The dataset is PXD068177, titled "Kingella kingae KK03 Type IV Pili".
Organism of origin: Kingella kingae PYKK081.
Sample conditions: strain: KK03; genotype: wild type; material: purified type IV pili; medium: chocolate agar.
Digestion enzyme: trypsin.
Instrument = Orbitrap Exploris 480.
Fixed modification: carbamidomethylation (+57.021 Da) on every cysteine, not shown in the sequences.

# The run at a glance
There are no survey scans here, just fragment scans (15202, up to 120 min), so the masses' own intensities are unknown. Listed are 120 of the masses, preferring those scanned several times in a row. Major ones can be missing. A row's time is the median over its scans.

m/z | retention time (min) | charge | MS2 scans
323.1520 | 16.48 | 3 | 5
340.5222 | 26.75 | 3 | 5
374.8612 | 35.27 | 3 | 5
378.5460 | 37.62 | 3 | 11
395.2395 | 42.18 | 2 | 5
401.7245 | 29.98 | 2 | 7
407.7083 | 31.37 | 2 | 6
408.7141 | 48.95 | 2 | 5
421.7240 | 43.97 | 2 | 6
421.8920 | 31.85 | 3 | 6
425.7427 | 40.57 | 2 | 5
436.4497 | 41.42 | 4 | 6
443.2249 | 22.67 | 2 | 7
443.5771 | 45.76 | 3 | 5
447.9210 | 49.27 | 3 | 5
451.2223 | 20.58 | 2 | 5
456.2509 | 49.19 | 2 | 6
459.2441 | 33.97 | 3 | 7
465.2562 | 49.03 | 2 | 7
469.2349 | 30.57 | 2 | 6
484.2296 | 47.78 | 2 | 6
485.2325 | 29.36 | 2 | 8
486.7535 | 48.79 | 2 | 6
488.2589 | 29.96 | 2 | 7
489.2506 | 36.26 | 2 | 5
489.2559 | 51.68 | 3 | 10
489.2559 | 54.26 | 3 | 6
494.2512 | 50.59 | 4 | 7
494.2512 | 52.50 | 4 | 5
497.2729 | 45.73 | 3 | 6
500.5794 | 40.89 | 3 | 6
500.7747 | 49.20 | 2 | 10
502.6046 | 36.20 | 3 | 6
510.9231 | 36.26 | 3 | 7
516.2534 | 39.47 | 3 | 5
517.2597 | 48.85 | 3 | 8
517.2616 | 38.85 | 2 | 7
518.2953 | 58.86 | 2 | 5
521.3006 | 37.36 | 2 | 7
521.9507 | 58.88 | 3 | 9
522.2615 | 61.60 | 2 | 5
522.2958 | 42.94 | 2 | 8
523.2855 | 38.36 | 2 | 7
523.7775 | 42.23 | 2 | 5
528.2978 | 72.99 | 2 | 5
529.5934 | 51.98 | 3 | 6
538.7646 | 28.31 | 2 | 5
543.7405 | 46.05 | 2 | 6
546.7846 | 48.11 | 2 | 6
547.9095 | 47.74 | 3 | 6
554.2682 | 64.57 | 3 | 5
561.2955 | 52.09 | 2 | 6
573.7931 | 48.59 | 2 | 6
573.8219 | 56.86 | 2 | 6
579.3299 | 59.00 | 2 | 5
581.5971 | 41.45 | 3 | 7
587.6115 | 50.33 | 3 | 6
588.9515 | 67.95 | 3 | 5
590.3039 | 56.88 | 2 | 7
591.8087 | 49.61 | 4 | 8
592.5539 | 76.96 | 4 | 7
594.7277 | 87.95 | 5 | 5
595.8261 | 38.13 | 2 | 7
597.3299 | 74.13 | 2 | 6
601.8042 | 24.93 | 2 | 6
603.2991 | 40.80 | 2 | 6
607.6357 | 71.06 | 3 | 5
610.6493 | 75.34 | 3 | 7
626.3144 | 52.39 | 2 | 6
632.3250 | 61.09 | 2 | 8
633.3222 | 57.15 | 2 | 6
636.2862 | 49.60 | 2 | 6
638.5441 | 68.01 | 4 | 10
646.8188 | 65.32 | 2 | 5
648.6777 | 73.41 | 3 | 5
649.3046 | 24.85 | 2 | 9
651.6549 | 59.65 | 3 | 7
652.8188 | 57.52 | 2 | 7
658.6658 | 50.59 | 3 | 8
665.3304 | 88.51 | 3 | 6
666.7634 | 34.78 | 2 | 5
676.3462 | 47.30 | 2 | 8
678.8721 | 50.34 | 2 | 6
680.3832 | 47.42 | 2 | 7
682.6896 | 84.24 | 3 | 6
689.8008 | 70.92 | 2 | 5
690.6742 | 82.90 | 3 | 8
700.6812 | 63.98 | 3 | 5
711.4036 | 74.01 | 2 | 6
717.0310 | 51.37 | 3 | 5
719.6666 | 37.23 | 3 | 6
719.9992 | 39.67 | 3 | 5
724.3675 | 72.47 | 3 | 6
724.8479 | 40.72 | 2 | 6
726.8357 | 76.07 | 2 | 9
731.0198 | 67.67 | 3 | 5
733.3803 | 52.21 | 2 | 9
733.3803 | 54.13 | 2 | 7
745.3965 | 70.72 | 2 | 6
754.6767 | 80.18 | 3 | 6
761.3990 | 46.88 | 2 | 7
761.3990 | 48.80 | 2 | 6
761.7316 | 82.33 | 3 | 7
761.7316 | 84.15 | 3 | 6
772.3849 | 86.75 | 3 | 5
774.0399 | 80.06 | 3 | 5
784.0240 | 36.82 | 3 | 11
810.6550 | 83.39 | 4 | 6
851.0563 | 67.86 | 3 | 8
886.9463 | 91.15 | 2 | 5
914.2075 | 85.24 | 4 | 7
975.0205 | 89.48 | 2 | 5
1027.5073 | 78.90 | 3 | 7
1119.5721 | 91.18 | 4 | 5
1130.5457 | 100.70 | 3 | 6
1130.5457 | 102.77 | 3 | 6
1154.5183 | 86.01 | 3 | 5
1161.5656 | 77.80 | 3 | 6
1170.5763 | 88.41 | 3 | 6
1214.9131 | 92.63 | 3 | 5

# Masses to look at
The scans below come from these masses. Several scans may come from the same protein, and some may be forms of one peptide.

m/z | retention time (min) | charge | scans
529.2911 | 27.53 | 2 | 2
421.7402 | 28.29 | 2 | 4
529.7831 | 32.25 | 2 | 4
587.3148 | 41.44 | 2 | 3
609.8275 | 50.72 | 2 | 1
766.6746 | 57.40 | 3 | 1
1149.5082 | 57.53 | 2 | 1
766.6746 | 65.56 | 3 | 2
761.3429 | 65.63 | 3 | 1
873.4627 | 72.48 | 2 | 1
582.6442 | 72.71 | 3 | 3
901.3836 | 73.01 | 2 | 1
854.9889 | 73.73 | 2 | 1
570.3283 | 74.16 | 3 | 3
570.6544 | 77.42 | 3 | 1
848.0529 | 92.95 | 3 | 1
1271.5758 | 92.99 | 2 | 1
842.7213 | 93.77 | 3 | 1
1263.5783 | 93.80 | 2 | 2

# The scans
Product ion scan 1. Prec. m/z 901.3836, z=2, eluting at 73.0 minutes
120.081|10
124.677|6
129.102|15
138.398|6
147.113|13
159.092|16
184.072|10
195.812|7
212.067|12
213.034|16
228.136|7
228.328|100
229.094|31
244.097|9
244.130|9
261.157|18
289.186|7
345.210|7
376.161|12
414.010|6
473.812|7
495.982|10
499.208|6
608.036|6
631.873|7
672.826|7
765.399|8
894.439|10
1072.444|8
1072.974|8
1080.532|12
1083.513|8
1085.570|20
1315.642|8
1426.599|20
Candidate sequences: {"NNFGECWENNYLNK": 0.99}
Assignments: 229.094 b2; 1426.599 y11; 261.157 y2; 159.092 W immonium; 129.102 y1-H2O; 147.113 y1; 376.161 b3; 212.067 b2-NH3; 1080.532 y8; 120.081 F immonium; 894.439 y7; 244.130 y2-NH3; 765.399 y6

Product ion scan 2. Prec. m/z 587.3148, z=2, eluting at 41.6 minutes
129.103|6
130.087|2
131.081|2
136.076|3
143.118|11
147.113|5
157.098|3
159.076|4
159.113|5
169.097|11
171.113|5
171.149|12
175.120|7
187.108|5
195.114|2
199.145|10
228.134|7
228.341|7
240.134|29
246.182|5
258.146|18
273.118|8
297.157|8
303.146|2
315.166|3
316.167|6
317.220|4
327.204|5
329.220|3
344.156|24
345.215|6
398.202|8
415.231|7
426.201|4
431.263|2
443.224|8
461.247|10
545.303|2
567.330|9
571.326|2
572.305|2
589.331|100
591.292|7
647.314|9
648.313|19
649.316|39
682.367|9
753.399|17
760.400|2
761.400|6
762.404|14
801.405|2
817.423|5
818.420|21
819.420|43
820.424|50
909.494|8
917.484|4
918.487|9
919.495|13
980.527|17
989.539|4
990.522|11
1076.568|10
Candidate sequences: {"VSAVGLGESQAR": 0.90}
Assignments: 240.134 b3-H2O; 258.146 b3; 169.097 b2-H2O; 461.247 y4; 647.314 y6; 175.120 y1; 817.423 y8; 187.108 b2; 159.113 a2; 760.400 y7

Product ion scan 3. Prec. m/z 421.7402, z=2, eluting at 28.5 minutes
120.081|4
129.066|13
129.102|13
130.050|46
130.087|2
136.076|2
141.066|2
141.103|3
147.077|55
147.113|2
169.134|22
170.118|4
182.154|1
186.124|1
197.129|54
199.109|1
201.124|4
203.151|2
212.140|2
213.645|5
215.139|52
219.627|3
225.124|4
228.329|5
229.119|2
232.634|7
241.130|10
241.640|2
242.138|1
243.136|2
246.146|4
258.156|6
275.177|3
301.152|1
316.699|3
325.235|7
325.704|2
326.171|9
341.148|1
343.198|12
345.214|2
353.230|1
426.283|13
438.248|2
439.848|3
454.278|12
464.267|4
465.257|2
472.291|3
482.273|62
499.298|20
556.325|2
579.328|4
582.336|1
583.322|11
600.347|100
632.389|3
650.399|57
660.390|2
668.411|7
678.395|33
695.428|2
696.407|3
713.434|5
Candidate sequences: {"EITRPVQ": 0.99}
Assignments: 600.347 y5; 482.273 b4-H2O; 147.077 y1; 197.129 PV internal; 215.139 a2; 130.050 y1-NH3; 678.395 b6-H2O; 169.134 PV-CO internal; 499.298 y4; 129.066 y1-H2O; 343.198 y3; 454.278 TRPV internal; 583.322 y5-NH3; 326.171 b3-H2O; 668.411 a6; 258.156 TR internal; 713.434 y6; 246.146 y2; 225.124 b2-H2O; 579.328 b5-H2O; 696.407 b6; 243.136 b2; 241.640 b4-H2O++; 229.119 y2-NH3; 695.428 y6-H2O; 582.336 y5-H2O; 353.230 RPV internal

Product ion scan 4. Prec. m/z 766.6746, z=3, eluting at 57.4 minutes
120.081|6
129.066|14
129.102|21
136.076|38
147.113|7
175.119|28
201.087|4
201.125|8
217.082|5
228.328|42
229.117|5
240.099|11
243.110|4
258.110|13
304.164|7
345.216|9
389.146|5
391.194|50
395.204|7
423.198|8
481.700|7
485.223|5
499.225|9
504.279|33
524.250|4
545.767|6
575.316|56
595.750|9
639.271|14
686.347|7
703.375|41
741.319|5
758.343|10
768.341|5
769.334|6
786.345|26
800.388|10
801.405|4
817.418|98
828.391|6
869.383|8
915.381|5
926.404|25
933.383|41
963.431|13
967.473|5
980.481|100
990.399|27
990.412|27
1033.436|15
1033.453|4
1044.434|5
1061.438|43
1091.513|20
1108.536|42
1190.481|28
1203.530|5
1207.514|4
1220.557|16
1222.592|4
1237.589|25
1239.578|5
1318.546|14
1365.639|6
Candidate sequences: {"VEGHTDFM[+15.9949]GAEQYNQALSER": 0.99}
Assignments: 980.481 y8; 817.418 y7; 575.316 y5; 391.194 y3; 1061.438 b10; 1108.536 y9; 703.375 y6; 933.383 b8; 136.076 Y immonium; 504.279 y4; 175.119 y1; 1190.481 b11; 990.399 b9; 786.345 b7; 1237.589 y10; 926.404 b9-CH4SO; 1091.513 y9-NH3; 1220.557 y10-NH3; 1033.436 a10; 639.271 b6; 129.066 GA internal; 1318.546 b12; 258.110 EQ internal; 240.099 EQ-H2O internal; 800.388 y7-NH3; 595.750 b11++; 869.383 b8-CH4SO; 201.125 a2; 423.198 b4; 686.347 y6-NH3; 395.204 a4; 304.164 y2; 545.767 y9-H2O++; 1365.639 y12; 120.081 F immonium; 229.117 b2; 915.381 b8-H2O; 768.341 b7-H2O; 217.082 TD internal; 201.087 AE internal; 524.250 b5; 243.110 NQ internal

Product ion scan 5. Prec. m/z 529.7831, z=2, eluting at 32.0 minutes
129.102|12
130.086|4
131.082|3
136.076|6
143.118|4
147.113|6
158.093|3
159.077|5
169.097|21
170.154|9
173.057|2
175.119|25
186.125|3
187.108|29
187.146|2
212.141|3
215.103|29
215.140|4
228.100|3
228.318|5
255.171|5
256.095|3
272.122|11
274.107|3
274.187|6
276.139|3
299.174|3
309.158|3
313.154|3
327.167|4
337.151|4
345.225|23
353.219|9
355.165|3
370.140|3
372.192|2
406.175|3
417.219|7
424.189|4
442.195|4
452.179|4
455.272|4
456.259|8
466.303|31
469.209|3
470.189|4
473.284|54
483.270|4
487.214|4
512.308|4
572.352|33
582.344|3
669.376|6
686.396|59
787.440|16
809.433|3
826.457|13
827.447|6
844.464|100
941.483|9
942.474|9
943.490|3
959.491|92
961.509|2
Candidate sequences: {"VN[+0.9840]GTNVQAVR": 0.99}
Assignments: 844.464 y8; 959.491 y9; 686.396 y6; 473.284 y4; 572.352 y5; 187.108 a2; 215.103 b2; 175.119 y1; 345.225 y3; 787.440 y7; 826.457 y8-H2O; 272.122 b3; 941.483 y9-H2O; 456.259 y4-NH3; 274.187 y2; 159.077 GT internal; 487.214 b5; 470.189 b5-NH3; 455.272 y4-H2O; 158.093 y1-NH3; 131.082 GT-CO internal; 469.209 b5-H2O; 355.165 b4-H2O; 299.174 VQA internal; 173.057 N[+0.9840]G internal

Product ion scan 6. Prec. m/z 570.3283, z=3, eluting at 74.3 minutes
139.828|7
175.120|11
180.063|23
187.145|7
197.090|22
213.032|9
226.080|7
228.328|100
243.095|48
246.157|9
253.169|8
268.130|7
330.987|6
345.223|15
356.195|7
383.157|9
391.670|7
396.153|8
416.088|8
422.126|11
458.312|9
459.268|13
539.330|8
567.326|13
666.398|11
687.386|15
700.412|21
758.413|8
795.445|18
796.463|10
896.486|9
Candidate sequences: {"LRPEAVETLNQLVAR": 0.99}
Assignments: 700.412 y6; 795.445 b7; 345.223 y3; 567.326 b5; 666.398 b6; 175.120 y1; 796.463 y7-NH3; 246.157 y2; 458.312 y4; 896.486 b8; 539.330 a5; 253.169 b2-NH3; 356.195 LNQ internal

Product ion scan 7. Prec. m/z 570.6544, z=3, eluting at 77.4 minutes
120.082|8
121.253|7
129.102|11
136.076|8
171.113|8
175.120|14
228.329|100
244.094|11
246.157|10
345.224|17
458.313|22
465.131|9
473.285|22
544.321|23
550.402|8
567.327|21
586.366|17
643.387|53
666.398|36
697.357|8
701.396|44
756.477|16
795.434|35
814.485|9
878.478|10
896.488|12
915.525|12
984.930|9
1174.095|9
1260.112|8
Against scan 6, this peptide measures about 0.98 Da heavier. Shared peaks include scan 6's b5, b6, b7, b8, y1, y2, y3 and y4. Moved by the same mass: scan 6's y6 to 701.396.
Candidate sequences: {"LRPEAVETLN[+0.9840]QLVAR": 0.95}
Assignments: 701.396 y6; 666.398 b6; 795.434 b7; 458.313 y4; 567.327 b5; 586.366 y5; 345.224 y3; 175.120 y1; 915.525 y8; 896.488 b8; 244.094 N[+0.9840]Q internal; 246.157 y2; 878.478 b8-H2O; 814.485 y7; 171.113 AV internal

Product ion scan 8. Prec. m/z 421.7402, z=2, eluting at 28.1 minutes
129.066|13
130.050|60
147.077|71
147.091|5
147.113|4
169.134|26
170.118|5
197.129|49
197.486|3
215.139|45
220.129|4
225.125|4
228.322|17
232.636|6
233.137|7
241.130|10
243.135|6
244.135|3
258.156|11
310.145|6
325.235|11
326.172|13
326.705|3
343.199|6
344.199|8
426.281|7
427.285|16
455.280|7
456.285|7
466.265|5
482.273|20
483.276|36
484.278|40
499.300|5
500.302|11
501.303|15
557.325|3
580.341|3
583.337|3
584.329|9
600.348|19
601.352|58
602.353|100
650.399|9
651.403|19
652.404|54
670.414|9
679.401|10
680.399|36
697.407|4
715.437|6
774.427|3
The same precursor as scan 3 and at about the same time. Recurring here: scan 3's b2, y1, y3, y4 and y5.
Candidate sequences: {"EITRPVQ": 0.90}
Assignments: 147.077 y1; 130.050 y1-NH3; 215.139 a2; 482.273 b4-H2O; 600.348 y5; 129.066 y1-H2O; 326.172 b3-H2O; 343.199 y3; 243.135 b2; 499.300 y4; 225.125 b2-H2O

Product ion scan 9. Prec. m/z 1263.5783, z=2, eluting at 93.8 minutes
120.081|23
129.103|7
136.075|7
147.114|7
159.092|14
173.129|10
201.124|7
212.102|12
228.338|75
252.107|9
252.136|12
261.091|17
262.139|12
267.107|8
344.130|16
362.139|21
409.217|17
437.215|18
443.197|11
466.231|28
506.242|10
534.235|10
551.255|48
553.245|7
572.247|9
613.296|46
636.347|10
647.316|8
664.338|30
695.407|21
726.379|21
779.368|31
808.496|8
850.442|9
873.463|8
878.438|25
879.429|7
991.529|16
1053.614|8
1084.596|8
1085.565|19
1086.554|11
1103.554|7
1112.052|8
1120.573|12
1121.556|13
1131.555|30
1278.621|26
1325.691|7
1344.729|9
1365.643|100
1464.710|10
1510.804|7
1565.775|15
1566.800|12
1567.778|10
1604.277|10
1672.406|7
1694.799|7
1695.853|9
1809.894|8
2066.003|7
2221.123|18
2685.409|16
Candidate sequences: {"METVEQNETVSFGSNFLFGFDK": 0.99}
Assignments: 1365.643 y12; 613.296 y5; 1131.555 y10; 466.231 y4; 1278.621 y11; 120.081 F immonium; 726.379 y6; 362.139 b3; 261.091 b2; 344.130 b3-H2O; 1565.775 y14; 262.139 y2; 443.197 b4-H2O; 1464.710 y13; 572.247 b5-H2O; 873.463 y7; 1694.799 y15; 147.114 y1; 129.103 y1-H2O

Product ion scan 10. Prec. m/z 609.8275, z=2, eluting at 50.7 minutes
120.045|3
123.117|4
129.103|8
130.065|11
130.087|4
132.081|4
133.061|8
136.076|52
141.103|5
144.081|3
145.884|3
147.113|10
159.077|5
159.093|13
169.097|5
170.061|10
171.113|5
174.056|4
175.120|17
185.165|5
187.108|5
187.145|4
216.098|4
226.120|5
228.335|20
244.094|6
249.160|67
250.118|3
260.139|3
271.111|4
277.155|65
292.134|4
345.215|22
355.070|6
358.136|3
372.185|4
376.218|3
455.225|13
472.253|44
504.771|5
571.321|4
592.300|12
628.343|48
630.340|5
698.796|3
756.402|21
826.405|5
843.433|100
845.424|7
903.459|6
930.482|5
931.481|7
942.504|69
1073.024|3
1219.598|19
Candidate sequences: {"YLVSQGVPAER": 0.99}
Assignments: 843.433 y8; 942.504 y9; 249.160 a2; 277.155 b2; 136.076 Y immonium; 628.343 y6; 472.253 y4; 756.402 y7; 175.120 y1; 455.225 y4-NH3; 169.097 PA internal; 141.103 PA-CO internal; 187.108 VS internal; 826.405 y8-NH3; 372.185 VSQG internal; 571.321 y5; 216.098 SQ internal

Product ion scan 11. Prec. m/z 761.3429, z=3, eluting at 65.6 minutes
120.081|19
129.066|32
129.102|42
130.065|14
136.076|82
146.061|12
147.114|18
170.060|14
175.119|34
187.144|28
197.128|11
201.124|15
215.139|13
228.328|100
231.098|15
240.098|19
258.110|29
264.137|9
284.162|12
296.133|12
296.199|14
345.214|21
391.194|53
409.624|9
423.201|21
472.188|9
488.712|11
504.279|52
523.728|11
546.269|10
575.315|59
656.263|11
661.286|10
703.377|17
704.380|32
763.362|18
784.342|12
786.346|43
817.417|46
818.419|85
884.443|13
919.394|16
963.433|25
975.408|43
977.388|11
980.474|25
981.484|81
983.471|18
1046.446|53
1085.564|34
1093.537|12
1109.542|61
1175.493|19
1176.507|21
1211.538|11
Against scan 4, this peptide measures about 16.00 Da lighter. Shared peaks include scan 4's b7, y1, y3, y4, y5, y6, y7 and y8.
Candidate sequences: {"VEGHTDFMGAEQYNQALSER": 0.90}
Assignments: 136.076 Y immonium; 575.315 y5; 391.194 y3; 504.279 y4; 817.417 y7; 786.346 b7; 175.119 y1; 258.110 GAE internal; 980.474 y8; 423.201 b4; 120.081 F immonium; 240.098 GAE-H2O internal; 703.377 y6; 201.124 a2; 296.133 GHT internal

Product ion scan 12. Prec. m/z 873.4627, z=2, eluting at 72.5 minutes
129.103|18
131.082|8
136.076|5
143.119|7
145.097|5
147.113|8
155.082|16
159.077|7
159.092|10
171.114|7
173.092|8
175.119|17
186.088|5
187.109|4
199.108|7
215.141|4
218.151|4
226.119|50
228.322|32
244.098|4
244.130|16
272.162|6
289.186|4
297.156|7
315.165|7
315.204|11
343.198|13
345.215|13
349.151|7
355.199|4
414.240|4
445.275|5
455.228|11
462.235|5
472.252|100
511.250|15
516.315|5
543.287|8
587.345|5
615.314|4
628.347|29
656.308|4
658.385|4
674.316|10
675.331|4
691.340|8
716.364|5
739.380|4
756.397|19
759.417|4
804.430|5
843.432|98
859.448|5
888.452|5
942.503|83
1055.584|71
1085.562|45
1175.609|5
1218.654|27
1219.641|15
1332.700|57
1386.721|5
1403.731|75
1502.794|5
Against scan 10, this peptide measures about 527.27 Da heavier. Recurring here: that scan's y1, y4, y6, y7, y8 and y9. Moved by the same mass: that scan's b2 to 804.430 (b8 here).
Candidate sequences: {"ATAVANYLVSQGVPAER": 0.99}
Assignments: 472.252 y4; 843.432 y8; 942.503 y9; 1403.731 y13; 1055.584 y10; 1332.700 y12; 226.119 b3-H2O; 628.347 y6; 1218.654 y11; 756.397 y7; 175.119 y1; 244.130 b3; 155.082 b2-H2O; 511.250 b6-NH3; 343.198 b4; 455.228 y4-NH3; 315.204 a4; 674.316 b7-NH3; 691.340 b7; 173.092 b2; 315.165 VSQ internal; 143.119 AV-CO internal; 349.151 ANY internal; 171.114 AV internal; 297.156 VSQ-H2O internal; 272.162 TAV internal; 804.430 b8; 1386.721 y13-NH3; 1502.794 y14; 145.097 a2; 462.235 ANYL internal; 186.088 AN internal; 1175.609 b12; 136.076 Y immonium; 187.109 VS internal; 414.240 b5; 739.380 y7-NH3

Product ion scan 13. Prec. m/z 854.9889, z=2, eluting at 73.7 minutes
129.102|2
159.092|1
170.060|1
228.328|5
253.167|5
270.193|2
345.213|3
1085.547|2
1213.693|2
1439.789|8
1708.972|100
Candidate sequences: {"LRPEAVETLNQLVAR": 0.60}
Assignments: 1708.972 p; 1439.789 y13; 253.167 b2-NH3; 270.193 b2; 1213.693 y11

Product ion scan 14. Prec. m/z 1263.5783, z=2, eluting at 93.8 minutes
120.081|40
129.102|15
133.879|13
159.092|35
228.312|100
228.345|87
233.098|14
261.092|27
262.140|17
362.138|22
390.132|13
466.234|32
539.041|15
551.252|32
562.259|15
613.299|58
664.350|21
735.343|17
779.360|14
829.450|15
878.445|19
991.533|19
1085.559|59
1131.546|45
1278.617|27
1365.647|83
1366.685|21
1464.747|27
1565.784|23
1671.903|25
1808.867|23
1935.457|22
Same precursor as scan 9 and at about the same time. Shared peaks include scan 9's b3, y2, y4, y5, y10, y11, y12 and y14.
Candidate sequences: {"METVEQNETVSFGSNFLFGFDK": 0.90}
Assignments: 1365.647 y12; 613.299 y5; 1131.546 y10; 120.081 F immonium; 466.234 y4; 261.092 b2; 1278.617 y11; 1808.867 y16; 1565.784 y14; 362.138 b3; 262.140 y2; 129.102 y1-H2O; 233.098 a2

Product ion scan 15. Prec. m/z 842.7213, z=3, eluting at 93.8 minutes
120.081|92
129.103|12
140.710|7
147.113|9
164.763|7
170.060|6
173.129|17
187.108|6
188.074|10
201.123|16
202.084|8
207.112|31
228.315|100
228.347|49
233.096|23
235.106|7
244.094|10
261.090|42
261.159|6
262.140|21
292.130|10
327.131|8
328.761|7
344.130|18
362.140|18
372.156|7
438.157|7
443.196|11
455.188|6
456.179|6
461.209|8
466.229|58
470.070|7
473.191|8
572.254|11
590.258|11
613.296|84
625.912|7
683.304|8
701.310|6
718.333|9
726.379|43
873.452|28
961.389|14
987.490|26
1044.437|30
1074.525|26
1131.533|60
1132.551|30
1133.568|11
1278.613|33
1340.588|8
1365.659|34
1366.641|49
Same neutral mass as scan 9, at another charge and at about the same time. Shared peaks include scan 9's y2, y4, y5, y6, y7, y10, y11 and y12.
Candidate sequences: {"METVEQNETVSFGSNFLFGFDK": 0.99}
Assignments: 120.081 F immonium; 613.296 y5; 1131.533 y10; 466.229 y4; 726.379 y6; 261.090 b2; 1365.659 y12; 1278.613 y11; 207.112 SF-CO internal; 1044.437 b9-H2O; 873.452 y7; 1074.525 y9; 987.490 y8; 233.096 a2; 262.140 y2; 344.130 b3-H2O; 362.140 b3; 173.129 TV-CO internal; 201.123 TV internal; 961.389 b8; 129.103 y1-H2O; 443.196 b4-H2O; 590.258 b5; 244.094 NE internal; 292.130 SFG internal; 147.113 y1; 461.209 b4; 235.106 SF internal; 187.108 VS internal; 261.159 FL internal

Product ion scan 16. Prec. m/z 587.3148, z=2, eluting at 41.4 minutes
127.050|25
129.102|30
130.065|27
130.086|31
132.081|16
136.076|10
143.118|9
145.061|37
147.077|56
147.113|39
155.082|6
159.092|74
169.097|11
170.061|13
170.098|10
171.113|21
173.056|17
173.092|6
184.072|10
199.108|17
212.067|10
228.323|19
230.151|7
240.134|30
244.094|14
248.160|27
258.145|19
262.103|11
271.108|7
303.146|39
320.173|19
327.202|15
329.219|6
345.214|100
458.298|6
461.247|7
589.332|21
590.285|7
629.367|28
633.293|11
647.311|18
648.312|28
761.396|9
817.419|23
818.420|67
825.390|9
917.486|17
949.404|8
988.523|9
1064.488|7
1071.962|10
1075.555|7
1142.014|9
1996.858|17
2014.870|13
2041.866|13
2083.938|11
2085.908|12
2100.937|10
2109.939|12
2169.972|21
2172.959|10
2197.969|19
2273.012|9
The same precursor as scan 2 and at about the same time. Recurring here: that scan's b3, y4, y6 and y8.
Candidate sequences: {"VSAVGLGESQAR": 0.90}
Assignments: 240.134 b3-H2O; 817.419 y8; 258.145 b3; 647.311 y6; 169.097 b2-H2O; 590.285 y5; 461.247 y4; 230.151 a3

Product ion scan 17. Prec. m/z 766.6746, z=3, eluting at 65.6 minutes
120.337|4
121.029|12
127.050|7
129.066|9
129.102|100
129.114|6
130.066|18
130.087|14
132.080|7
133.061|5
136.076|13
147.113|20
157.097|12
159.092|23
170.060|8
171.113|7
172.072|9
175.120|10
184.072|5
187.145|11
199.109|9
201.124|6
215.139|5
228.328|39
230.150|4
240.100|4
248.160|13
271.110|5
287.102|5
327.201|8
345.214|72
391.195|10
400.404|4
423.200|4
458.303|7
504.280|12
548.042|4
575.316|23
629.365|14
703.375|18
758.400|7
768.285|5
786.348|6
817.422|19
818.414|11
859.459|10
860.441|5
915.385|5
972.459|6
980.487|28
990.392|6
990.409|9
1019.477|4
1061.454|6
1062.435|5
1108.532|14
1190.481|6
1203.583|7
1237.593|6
The same precursor as scan 4, but 8 min later. Shared peaks include scan 4's y3, y4, y5, y6, y7, y8, y9 and y10.
Candidate sequences: {"VEGHTDFM[+15.9949]GAEQYNQALSER": 0.99}
Assignments: 980.487 y8; 575.316 y5; 817.422 y7; 703.375 y6; 1108.532 y9; 136.076 Y immonium; 504.280 y4; 175.120 y1; 391.195 y3; 990.392 b9; 1061.454 b10; 129.114 R immonium; 1237.593 y10; 201.124 a2; 1190.481 b11; 786.348 b7; 1062.435 b19++; 915.385 b8-H2O; 423.200 b4

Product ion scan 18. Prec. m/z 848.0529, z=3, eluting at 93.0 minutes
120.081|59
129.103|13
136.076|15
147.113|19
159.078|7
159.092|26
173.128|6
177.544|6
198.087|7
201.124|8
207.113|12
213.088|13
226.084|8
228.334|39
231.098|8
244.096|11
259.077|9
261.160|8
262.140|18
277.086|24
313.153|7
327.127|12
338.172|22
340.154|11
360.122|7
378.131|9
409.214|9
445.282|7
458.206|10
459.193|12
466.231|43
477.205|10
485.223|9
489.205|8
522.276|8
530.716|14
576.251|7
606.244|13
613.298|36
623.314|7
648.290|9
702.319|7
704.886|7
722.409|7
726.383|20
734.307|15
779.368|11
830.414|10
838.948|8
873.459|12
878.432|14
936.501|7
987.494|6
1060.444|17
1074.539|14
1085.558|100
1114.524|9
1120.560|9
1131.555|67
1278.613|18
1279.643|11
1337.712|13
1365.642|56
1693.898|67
Compared with scan 15, this peptide measures about 15.99 Da heavier. Recurring here: that scan's y5, y6, y7, y8, y9, y10, y11 and y12. Moved by the same mass: scan 15's b2 to 277.086, b3 to 378.131, b4 to 477.205, b5 to 606.244.
Candidate sequences: {"M[+15.9949]ETVEQNETVSFGSNFLFGFDK": 0.99}
Assignments: 1131.555 y10; 120.081 F immonium; 1365.642 y12; 466.231 y4; 613.298 y5; 277.086 b2; 726.383 y6; 147.113 y1; 262.140 y2; 1278.613 y11; 1060.444 b9-H2O; 734.307 b6; 1074.539 y9; 213.088 b2-CH4SO; 606.244 b5; 129.103 y1-H2O; 459.193 b4-H2O; 873.459 y7; 244.096 NE internal; 477.205 b4; 259.077 b2-H2O; 378.131 b3; 409.214 y3; 1114.524 y10-NH3; 226.084 NE-H2O internal; 522.276 NFLF internal; 201.124 TV internal; 261.160 FL internal; 231.098 ET internal; 360.122 b3-H2O; 987.494 y8; 173.128 TV-CO internal

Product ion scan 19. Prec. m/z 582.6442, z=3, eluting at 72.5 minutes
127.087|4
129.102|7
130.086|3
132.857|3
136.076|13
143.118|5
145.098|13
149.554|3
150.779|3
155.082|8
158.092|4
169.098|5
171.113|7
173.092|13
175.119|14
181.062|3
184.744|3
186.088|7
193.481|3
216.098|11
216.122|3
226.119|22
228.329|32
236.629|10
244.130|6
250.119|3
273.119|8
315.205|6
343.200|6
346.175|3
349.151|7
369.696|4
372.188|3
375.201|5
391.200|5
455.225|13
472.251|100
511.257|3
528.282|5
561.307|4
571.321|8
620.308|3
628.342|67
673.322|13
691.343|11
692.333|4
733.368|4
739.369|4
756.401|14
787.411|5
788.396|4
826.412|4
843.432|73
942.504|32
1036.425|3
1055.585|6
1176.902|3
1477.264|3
The same neutral mass as scan 12, in a different charge state and at about the same time. Shared peaks include scan 12's b7, y1, y4, y6, y7, y8, y9 and y10.
Candidate sequences: {"ATAVANYLVSQGVPAER": 0.99}
Assignments: 472.251 y4; 843.432 y8; 628.342 y6; 942.504 y9; 226.119 b3-H2O; 175.119 y1; 756.401 y7; 173.092 b2; 455.225 y4-NH3; 145.098 a2; 136.076 Y immonium; 691.343 b7; 216.098 SQ internal; 236.629 y4++; 155.082 b2-H2O; 571.321 y5; 273.119 SQG internal; 349.151 ANY internal; 186.088 AN internal; 171.113 AV internal; 315.205 a4; 343.200 b4; 244.130 b3; 1055.585 y10; 169.098 PA internal; 143.118 AV-CO internal; 375.201 y3; 528.282 b6; 391.200 NYL internal; 158.092 y1-NH3; 739.369 y7-NH3; 826.412 y8-NH3; 369.696 y7-H2O++; 511.257 b6-NH3; 372.188 VSQG internal

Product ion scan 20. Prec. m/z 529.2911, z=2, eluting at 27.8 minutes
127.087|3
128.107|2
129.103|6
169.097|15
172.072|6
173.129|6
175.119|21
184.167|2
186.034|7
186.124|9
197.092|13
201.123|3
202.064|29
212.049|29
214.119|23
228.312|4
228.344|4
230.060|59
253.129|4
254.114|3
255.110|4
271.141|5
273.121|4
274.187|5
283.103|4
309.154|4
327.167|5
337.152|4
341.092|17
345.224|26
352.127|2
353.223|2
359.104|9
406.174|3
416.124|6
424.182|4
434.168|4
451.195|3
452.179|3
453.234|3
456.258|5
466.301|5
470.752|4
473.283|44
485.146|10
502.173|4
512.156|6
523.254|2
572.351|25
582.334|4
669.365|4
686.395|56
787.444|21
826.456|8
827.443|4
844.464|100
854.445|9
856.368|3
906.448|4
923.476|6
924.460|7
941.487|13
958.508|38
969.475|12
Against scan 5, the neutral mass is about 0.98 Da lighter. Recurring here: scan 5's y1, y2, y3, y4, y5, y6, y7 and y8. Moved by the same mass: scan 5's b2 to 214.119, b3 to 271.141, y9 to 958.508.
Candidate sequences: {"VNGTNVQAVR": 0.99}
Assignments: 844.464 y8; 686.395 y6; 473.283 y4; 958.508 y9; 345.224 y3; 572.351 y5; 214.119 b2; 175.119 y1; 787.444 y7; 197.092 b2-NH3; 941.487 y9-NH3; 186.124 a2; 826.456 y8-H2O; 172.072 NG internal; 274.187 y2; 456.258 y4-NH3; 271.141 b3; 255.110 NGT-H2O internal; 273.121 NGT internal; 827.443 y8-NH3; 253.129 b3-H2O; 669.365 y6-NH3; 470.752 y9-H2O++; 254.114 b3-NH3

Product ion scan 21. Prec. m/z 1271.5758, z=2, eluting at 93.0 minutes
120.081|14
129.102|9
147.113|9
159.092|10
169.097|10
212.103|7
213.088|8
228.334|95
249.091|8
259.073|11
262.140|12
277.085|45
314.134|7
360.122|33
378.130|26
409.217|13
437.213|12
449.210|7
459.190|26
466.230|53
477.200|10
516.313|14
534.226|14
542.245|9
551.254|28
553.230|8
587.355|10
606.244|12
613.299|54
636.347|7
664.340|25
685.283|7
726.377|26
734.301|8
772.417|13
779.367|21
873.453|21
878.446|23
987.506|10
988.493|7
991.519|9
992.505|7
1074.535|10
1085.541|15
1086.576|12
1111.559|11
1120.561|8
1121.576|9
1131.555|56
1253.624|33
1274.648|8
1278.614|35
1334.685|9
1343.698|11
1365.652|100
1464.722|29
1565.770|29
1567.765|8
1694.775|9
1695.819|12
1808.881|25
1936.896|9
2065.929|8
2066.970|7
Same neutral mass as scan 18, at another charge and at about the same time. Recurring here: that scan's y5, y6, y7, y8, y9, y10, y11 and y12.
Candidate sequences: {"M[+15.9949]ETVEQNETVSFGSNFLFGFDK": 0.99}
Assignments: 1365.652 y12; 1131.555 y10; 613.299 y5; 466.230 y4; 277.085 b2; 1278.614 y11; 360.122 b3-H2O; 1464.722 y13; 1565.770 y14; 726.377 y6; 459.190 b4-H2O; 378.130 b3; 1808.881 y16; 873.453 y7; 120.081 F immonium; 606.244 b5; 262.140 y2; 259.073 b2-H2O; 987.506 y8; 1074.535 y9; 477.200 b4; 147.113 y1; 542.245 b5-CH4SO; 129.102 y1-H2O; 1694.775 y15; 1936.896 y17; 249.091 a2; 2065.929 y18; 734.301 b6; 213.088 b2-CH4SO; 314.134 b3-CH4SO; 449.210 y4-NH3

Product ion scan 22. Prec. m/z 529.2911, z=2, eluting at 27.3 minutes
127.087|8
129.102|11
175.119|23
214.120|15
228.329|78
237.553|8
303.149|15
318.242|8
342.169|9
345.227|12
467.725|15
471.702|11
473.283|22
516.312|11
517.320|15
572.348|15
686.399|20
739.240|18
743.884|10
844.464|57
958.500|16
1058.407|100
Same precursor as scan 20. The peaks in common include scan 20's b2, y1, y3, y4, y5, y6, y8 and y9.
Candidate sequences: {"VNGTNVQAVR": 0.99}
Assignments: 844.464 y8; 175.119 y1; 473.283 y4; 686.399 y6; 958.500 y9; 214.120 b2; 572.348 y5; 345.227 y3

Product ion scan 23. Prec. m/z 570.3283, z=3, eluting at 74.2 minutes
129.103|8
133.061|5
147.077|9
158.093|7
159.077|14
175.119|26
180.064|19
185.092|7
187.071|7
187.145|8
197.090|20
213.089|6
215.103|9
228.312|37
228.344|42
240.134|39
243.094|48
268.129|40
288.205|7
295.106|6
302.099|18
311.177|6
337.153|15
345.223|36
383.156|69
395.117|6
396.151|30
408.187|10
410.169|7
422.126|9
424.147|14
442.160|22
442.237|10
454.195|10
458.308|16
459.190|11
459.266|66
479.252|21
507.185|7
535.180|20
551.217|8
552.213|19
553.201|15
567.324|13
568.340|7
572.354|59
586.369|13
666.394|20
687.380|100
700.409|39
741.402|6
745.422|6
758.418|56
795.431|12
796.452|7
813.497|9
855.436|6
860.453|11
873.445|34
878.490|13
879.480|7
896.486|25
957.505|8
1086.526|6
The same precursor as scan 6 and at about the same time. Recurring here: scan 6's b5, b6, b7, b8, y1, y3, y4 and y6.
Candidate sequences: {"LRPEAVETLNQLVAR": 0.99}
Assignments: 240.134 b4-NH3++; 700.409 y6; 345.223 y3; 175.119 y1; 896.486 b8; 666.394 b6; 458.308 y4; 567.324 b5; 586.369 y5; 795.431 b7; 813.497 y7; 158.093 y1-NH3

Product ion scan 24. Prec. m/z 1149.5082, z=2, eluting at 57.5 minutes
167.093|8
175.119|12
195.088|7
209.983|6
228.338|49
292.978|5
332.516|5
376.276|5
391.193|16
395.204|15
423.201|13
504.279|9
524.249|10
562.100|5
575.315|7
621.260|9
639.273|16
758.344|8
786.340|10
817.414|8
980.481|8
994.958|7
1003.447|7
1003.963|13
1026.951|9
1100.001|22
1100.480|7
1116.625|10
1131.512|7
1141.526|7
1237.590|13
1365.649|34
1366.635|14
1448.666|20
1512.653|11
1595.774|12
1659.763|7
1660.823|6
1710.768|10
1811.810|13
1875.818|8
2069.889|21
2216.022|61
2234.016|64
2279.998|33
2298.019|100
The same neutral mass as scan 4, in a different charge state and at about the same time. The peaks in common include scan 4's y1, y3, y4, y5, y7, y8, y10 and y12.
Candidate sequences: {"VEGHTDFM[+15.9949]GAEQYNQALSER": 0.99}
Assignments: 2298.019 p; 1365.649 y12; 2069.889 y18; 391.193 y3; 639.273 b6; 395.204 a4; 1811.810 y16-CH4SO; 1237.590 y10; 423.201 b4; 175.119 y1; 1512.653 y13; 786.340 b7; 1710.768 y15-CH4SO; 524.249 b5; 621.260 b6-H2O; 1026.951 y18-NH3++; 504.279 y4; 980.481 y8; 758.344 a7; 817.414 y7; 1875.818 y16; 1659.763 y14; 575.315 y5

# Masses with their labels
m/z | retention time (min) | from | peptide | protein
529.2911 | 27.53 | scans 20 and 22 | VNGTNVQAVR | rmpM
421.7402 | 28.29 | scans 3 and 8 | EITRPVQ | rmpM
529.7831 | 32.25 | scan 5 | VN[+0.9840]GTNVQAVR | rmpM
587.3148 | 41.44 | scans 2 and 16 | VSAVGLGESQAR | rmpM
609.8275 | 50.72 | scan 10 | YLVSQGVPAER | rmpM
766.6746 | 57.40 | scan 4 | VEGHTDFM[+15.9949]GAEQYNQALSER | rmpM
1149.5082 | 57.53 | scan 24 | VEGHTDFM[+15.9949]GAEQYNQALSER | rmpM
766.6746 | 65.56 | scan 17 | VEGHTDFM[+15.9949]GAEQYNQALSER | rmpM
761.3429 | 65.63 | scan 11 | VEGHTDFMGAEQYNQALSER | rmpM
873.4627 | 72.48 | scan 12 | ATAVANYLVSQGVPAER | rmpM
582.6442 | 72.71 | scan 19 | ATAVANYLVSQGVPAER | rmpM
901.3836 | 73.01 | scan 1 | NNFGECWENNYLNK | rmpM
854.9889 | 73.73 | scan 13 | LRPEAVETLNQLVAR (uncertain) | rmpM, if the peptide is right
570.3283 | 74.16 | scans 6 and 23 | LRPEAVETLNQLVAR | rmpM
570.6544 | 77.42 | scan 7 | LRPEAVETLN[+0.9840]QLVAR | rmpM
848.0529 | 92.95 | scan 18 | M[+15.9949]ETVEQNETVSFGSNFLFGFDK | rmpM
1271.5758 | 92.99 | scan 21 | M[+15.9949]ETVEQNETVSFGSNFLFGFDK | rmpM
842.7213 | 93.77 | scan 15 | METVEQNETVSFGSNFLFGFDK | rmpM
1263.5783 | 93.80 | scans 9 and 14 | METVEQNETVSFGSNFLFGFDK | rmpM

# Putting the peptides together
- Scans 1, 2, 3, 4, 5, 6, 7, 8, 9, 10, 11, 12, 14, 15, 16, 17, 18, 19, 20, 21, 22, 23 and 24: 9 peptides of Outer membrane protein class 4 (rmpM, A0AAX2J3D6). These scans cover residues 40-53, 77-98, 101-145, 147-175 and 221-227 of its 227 residues. Scan 13 may belong here too.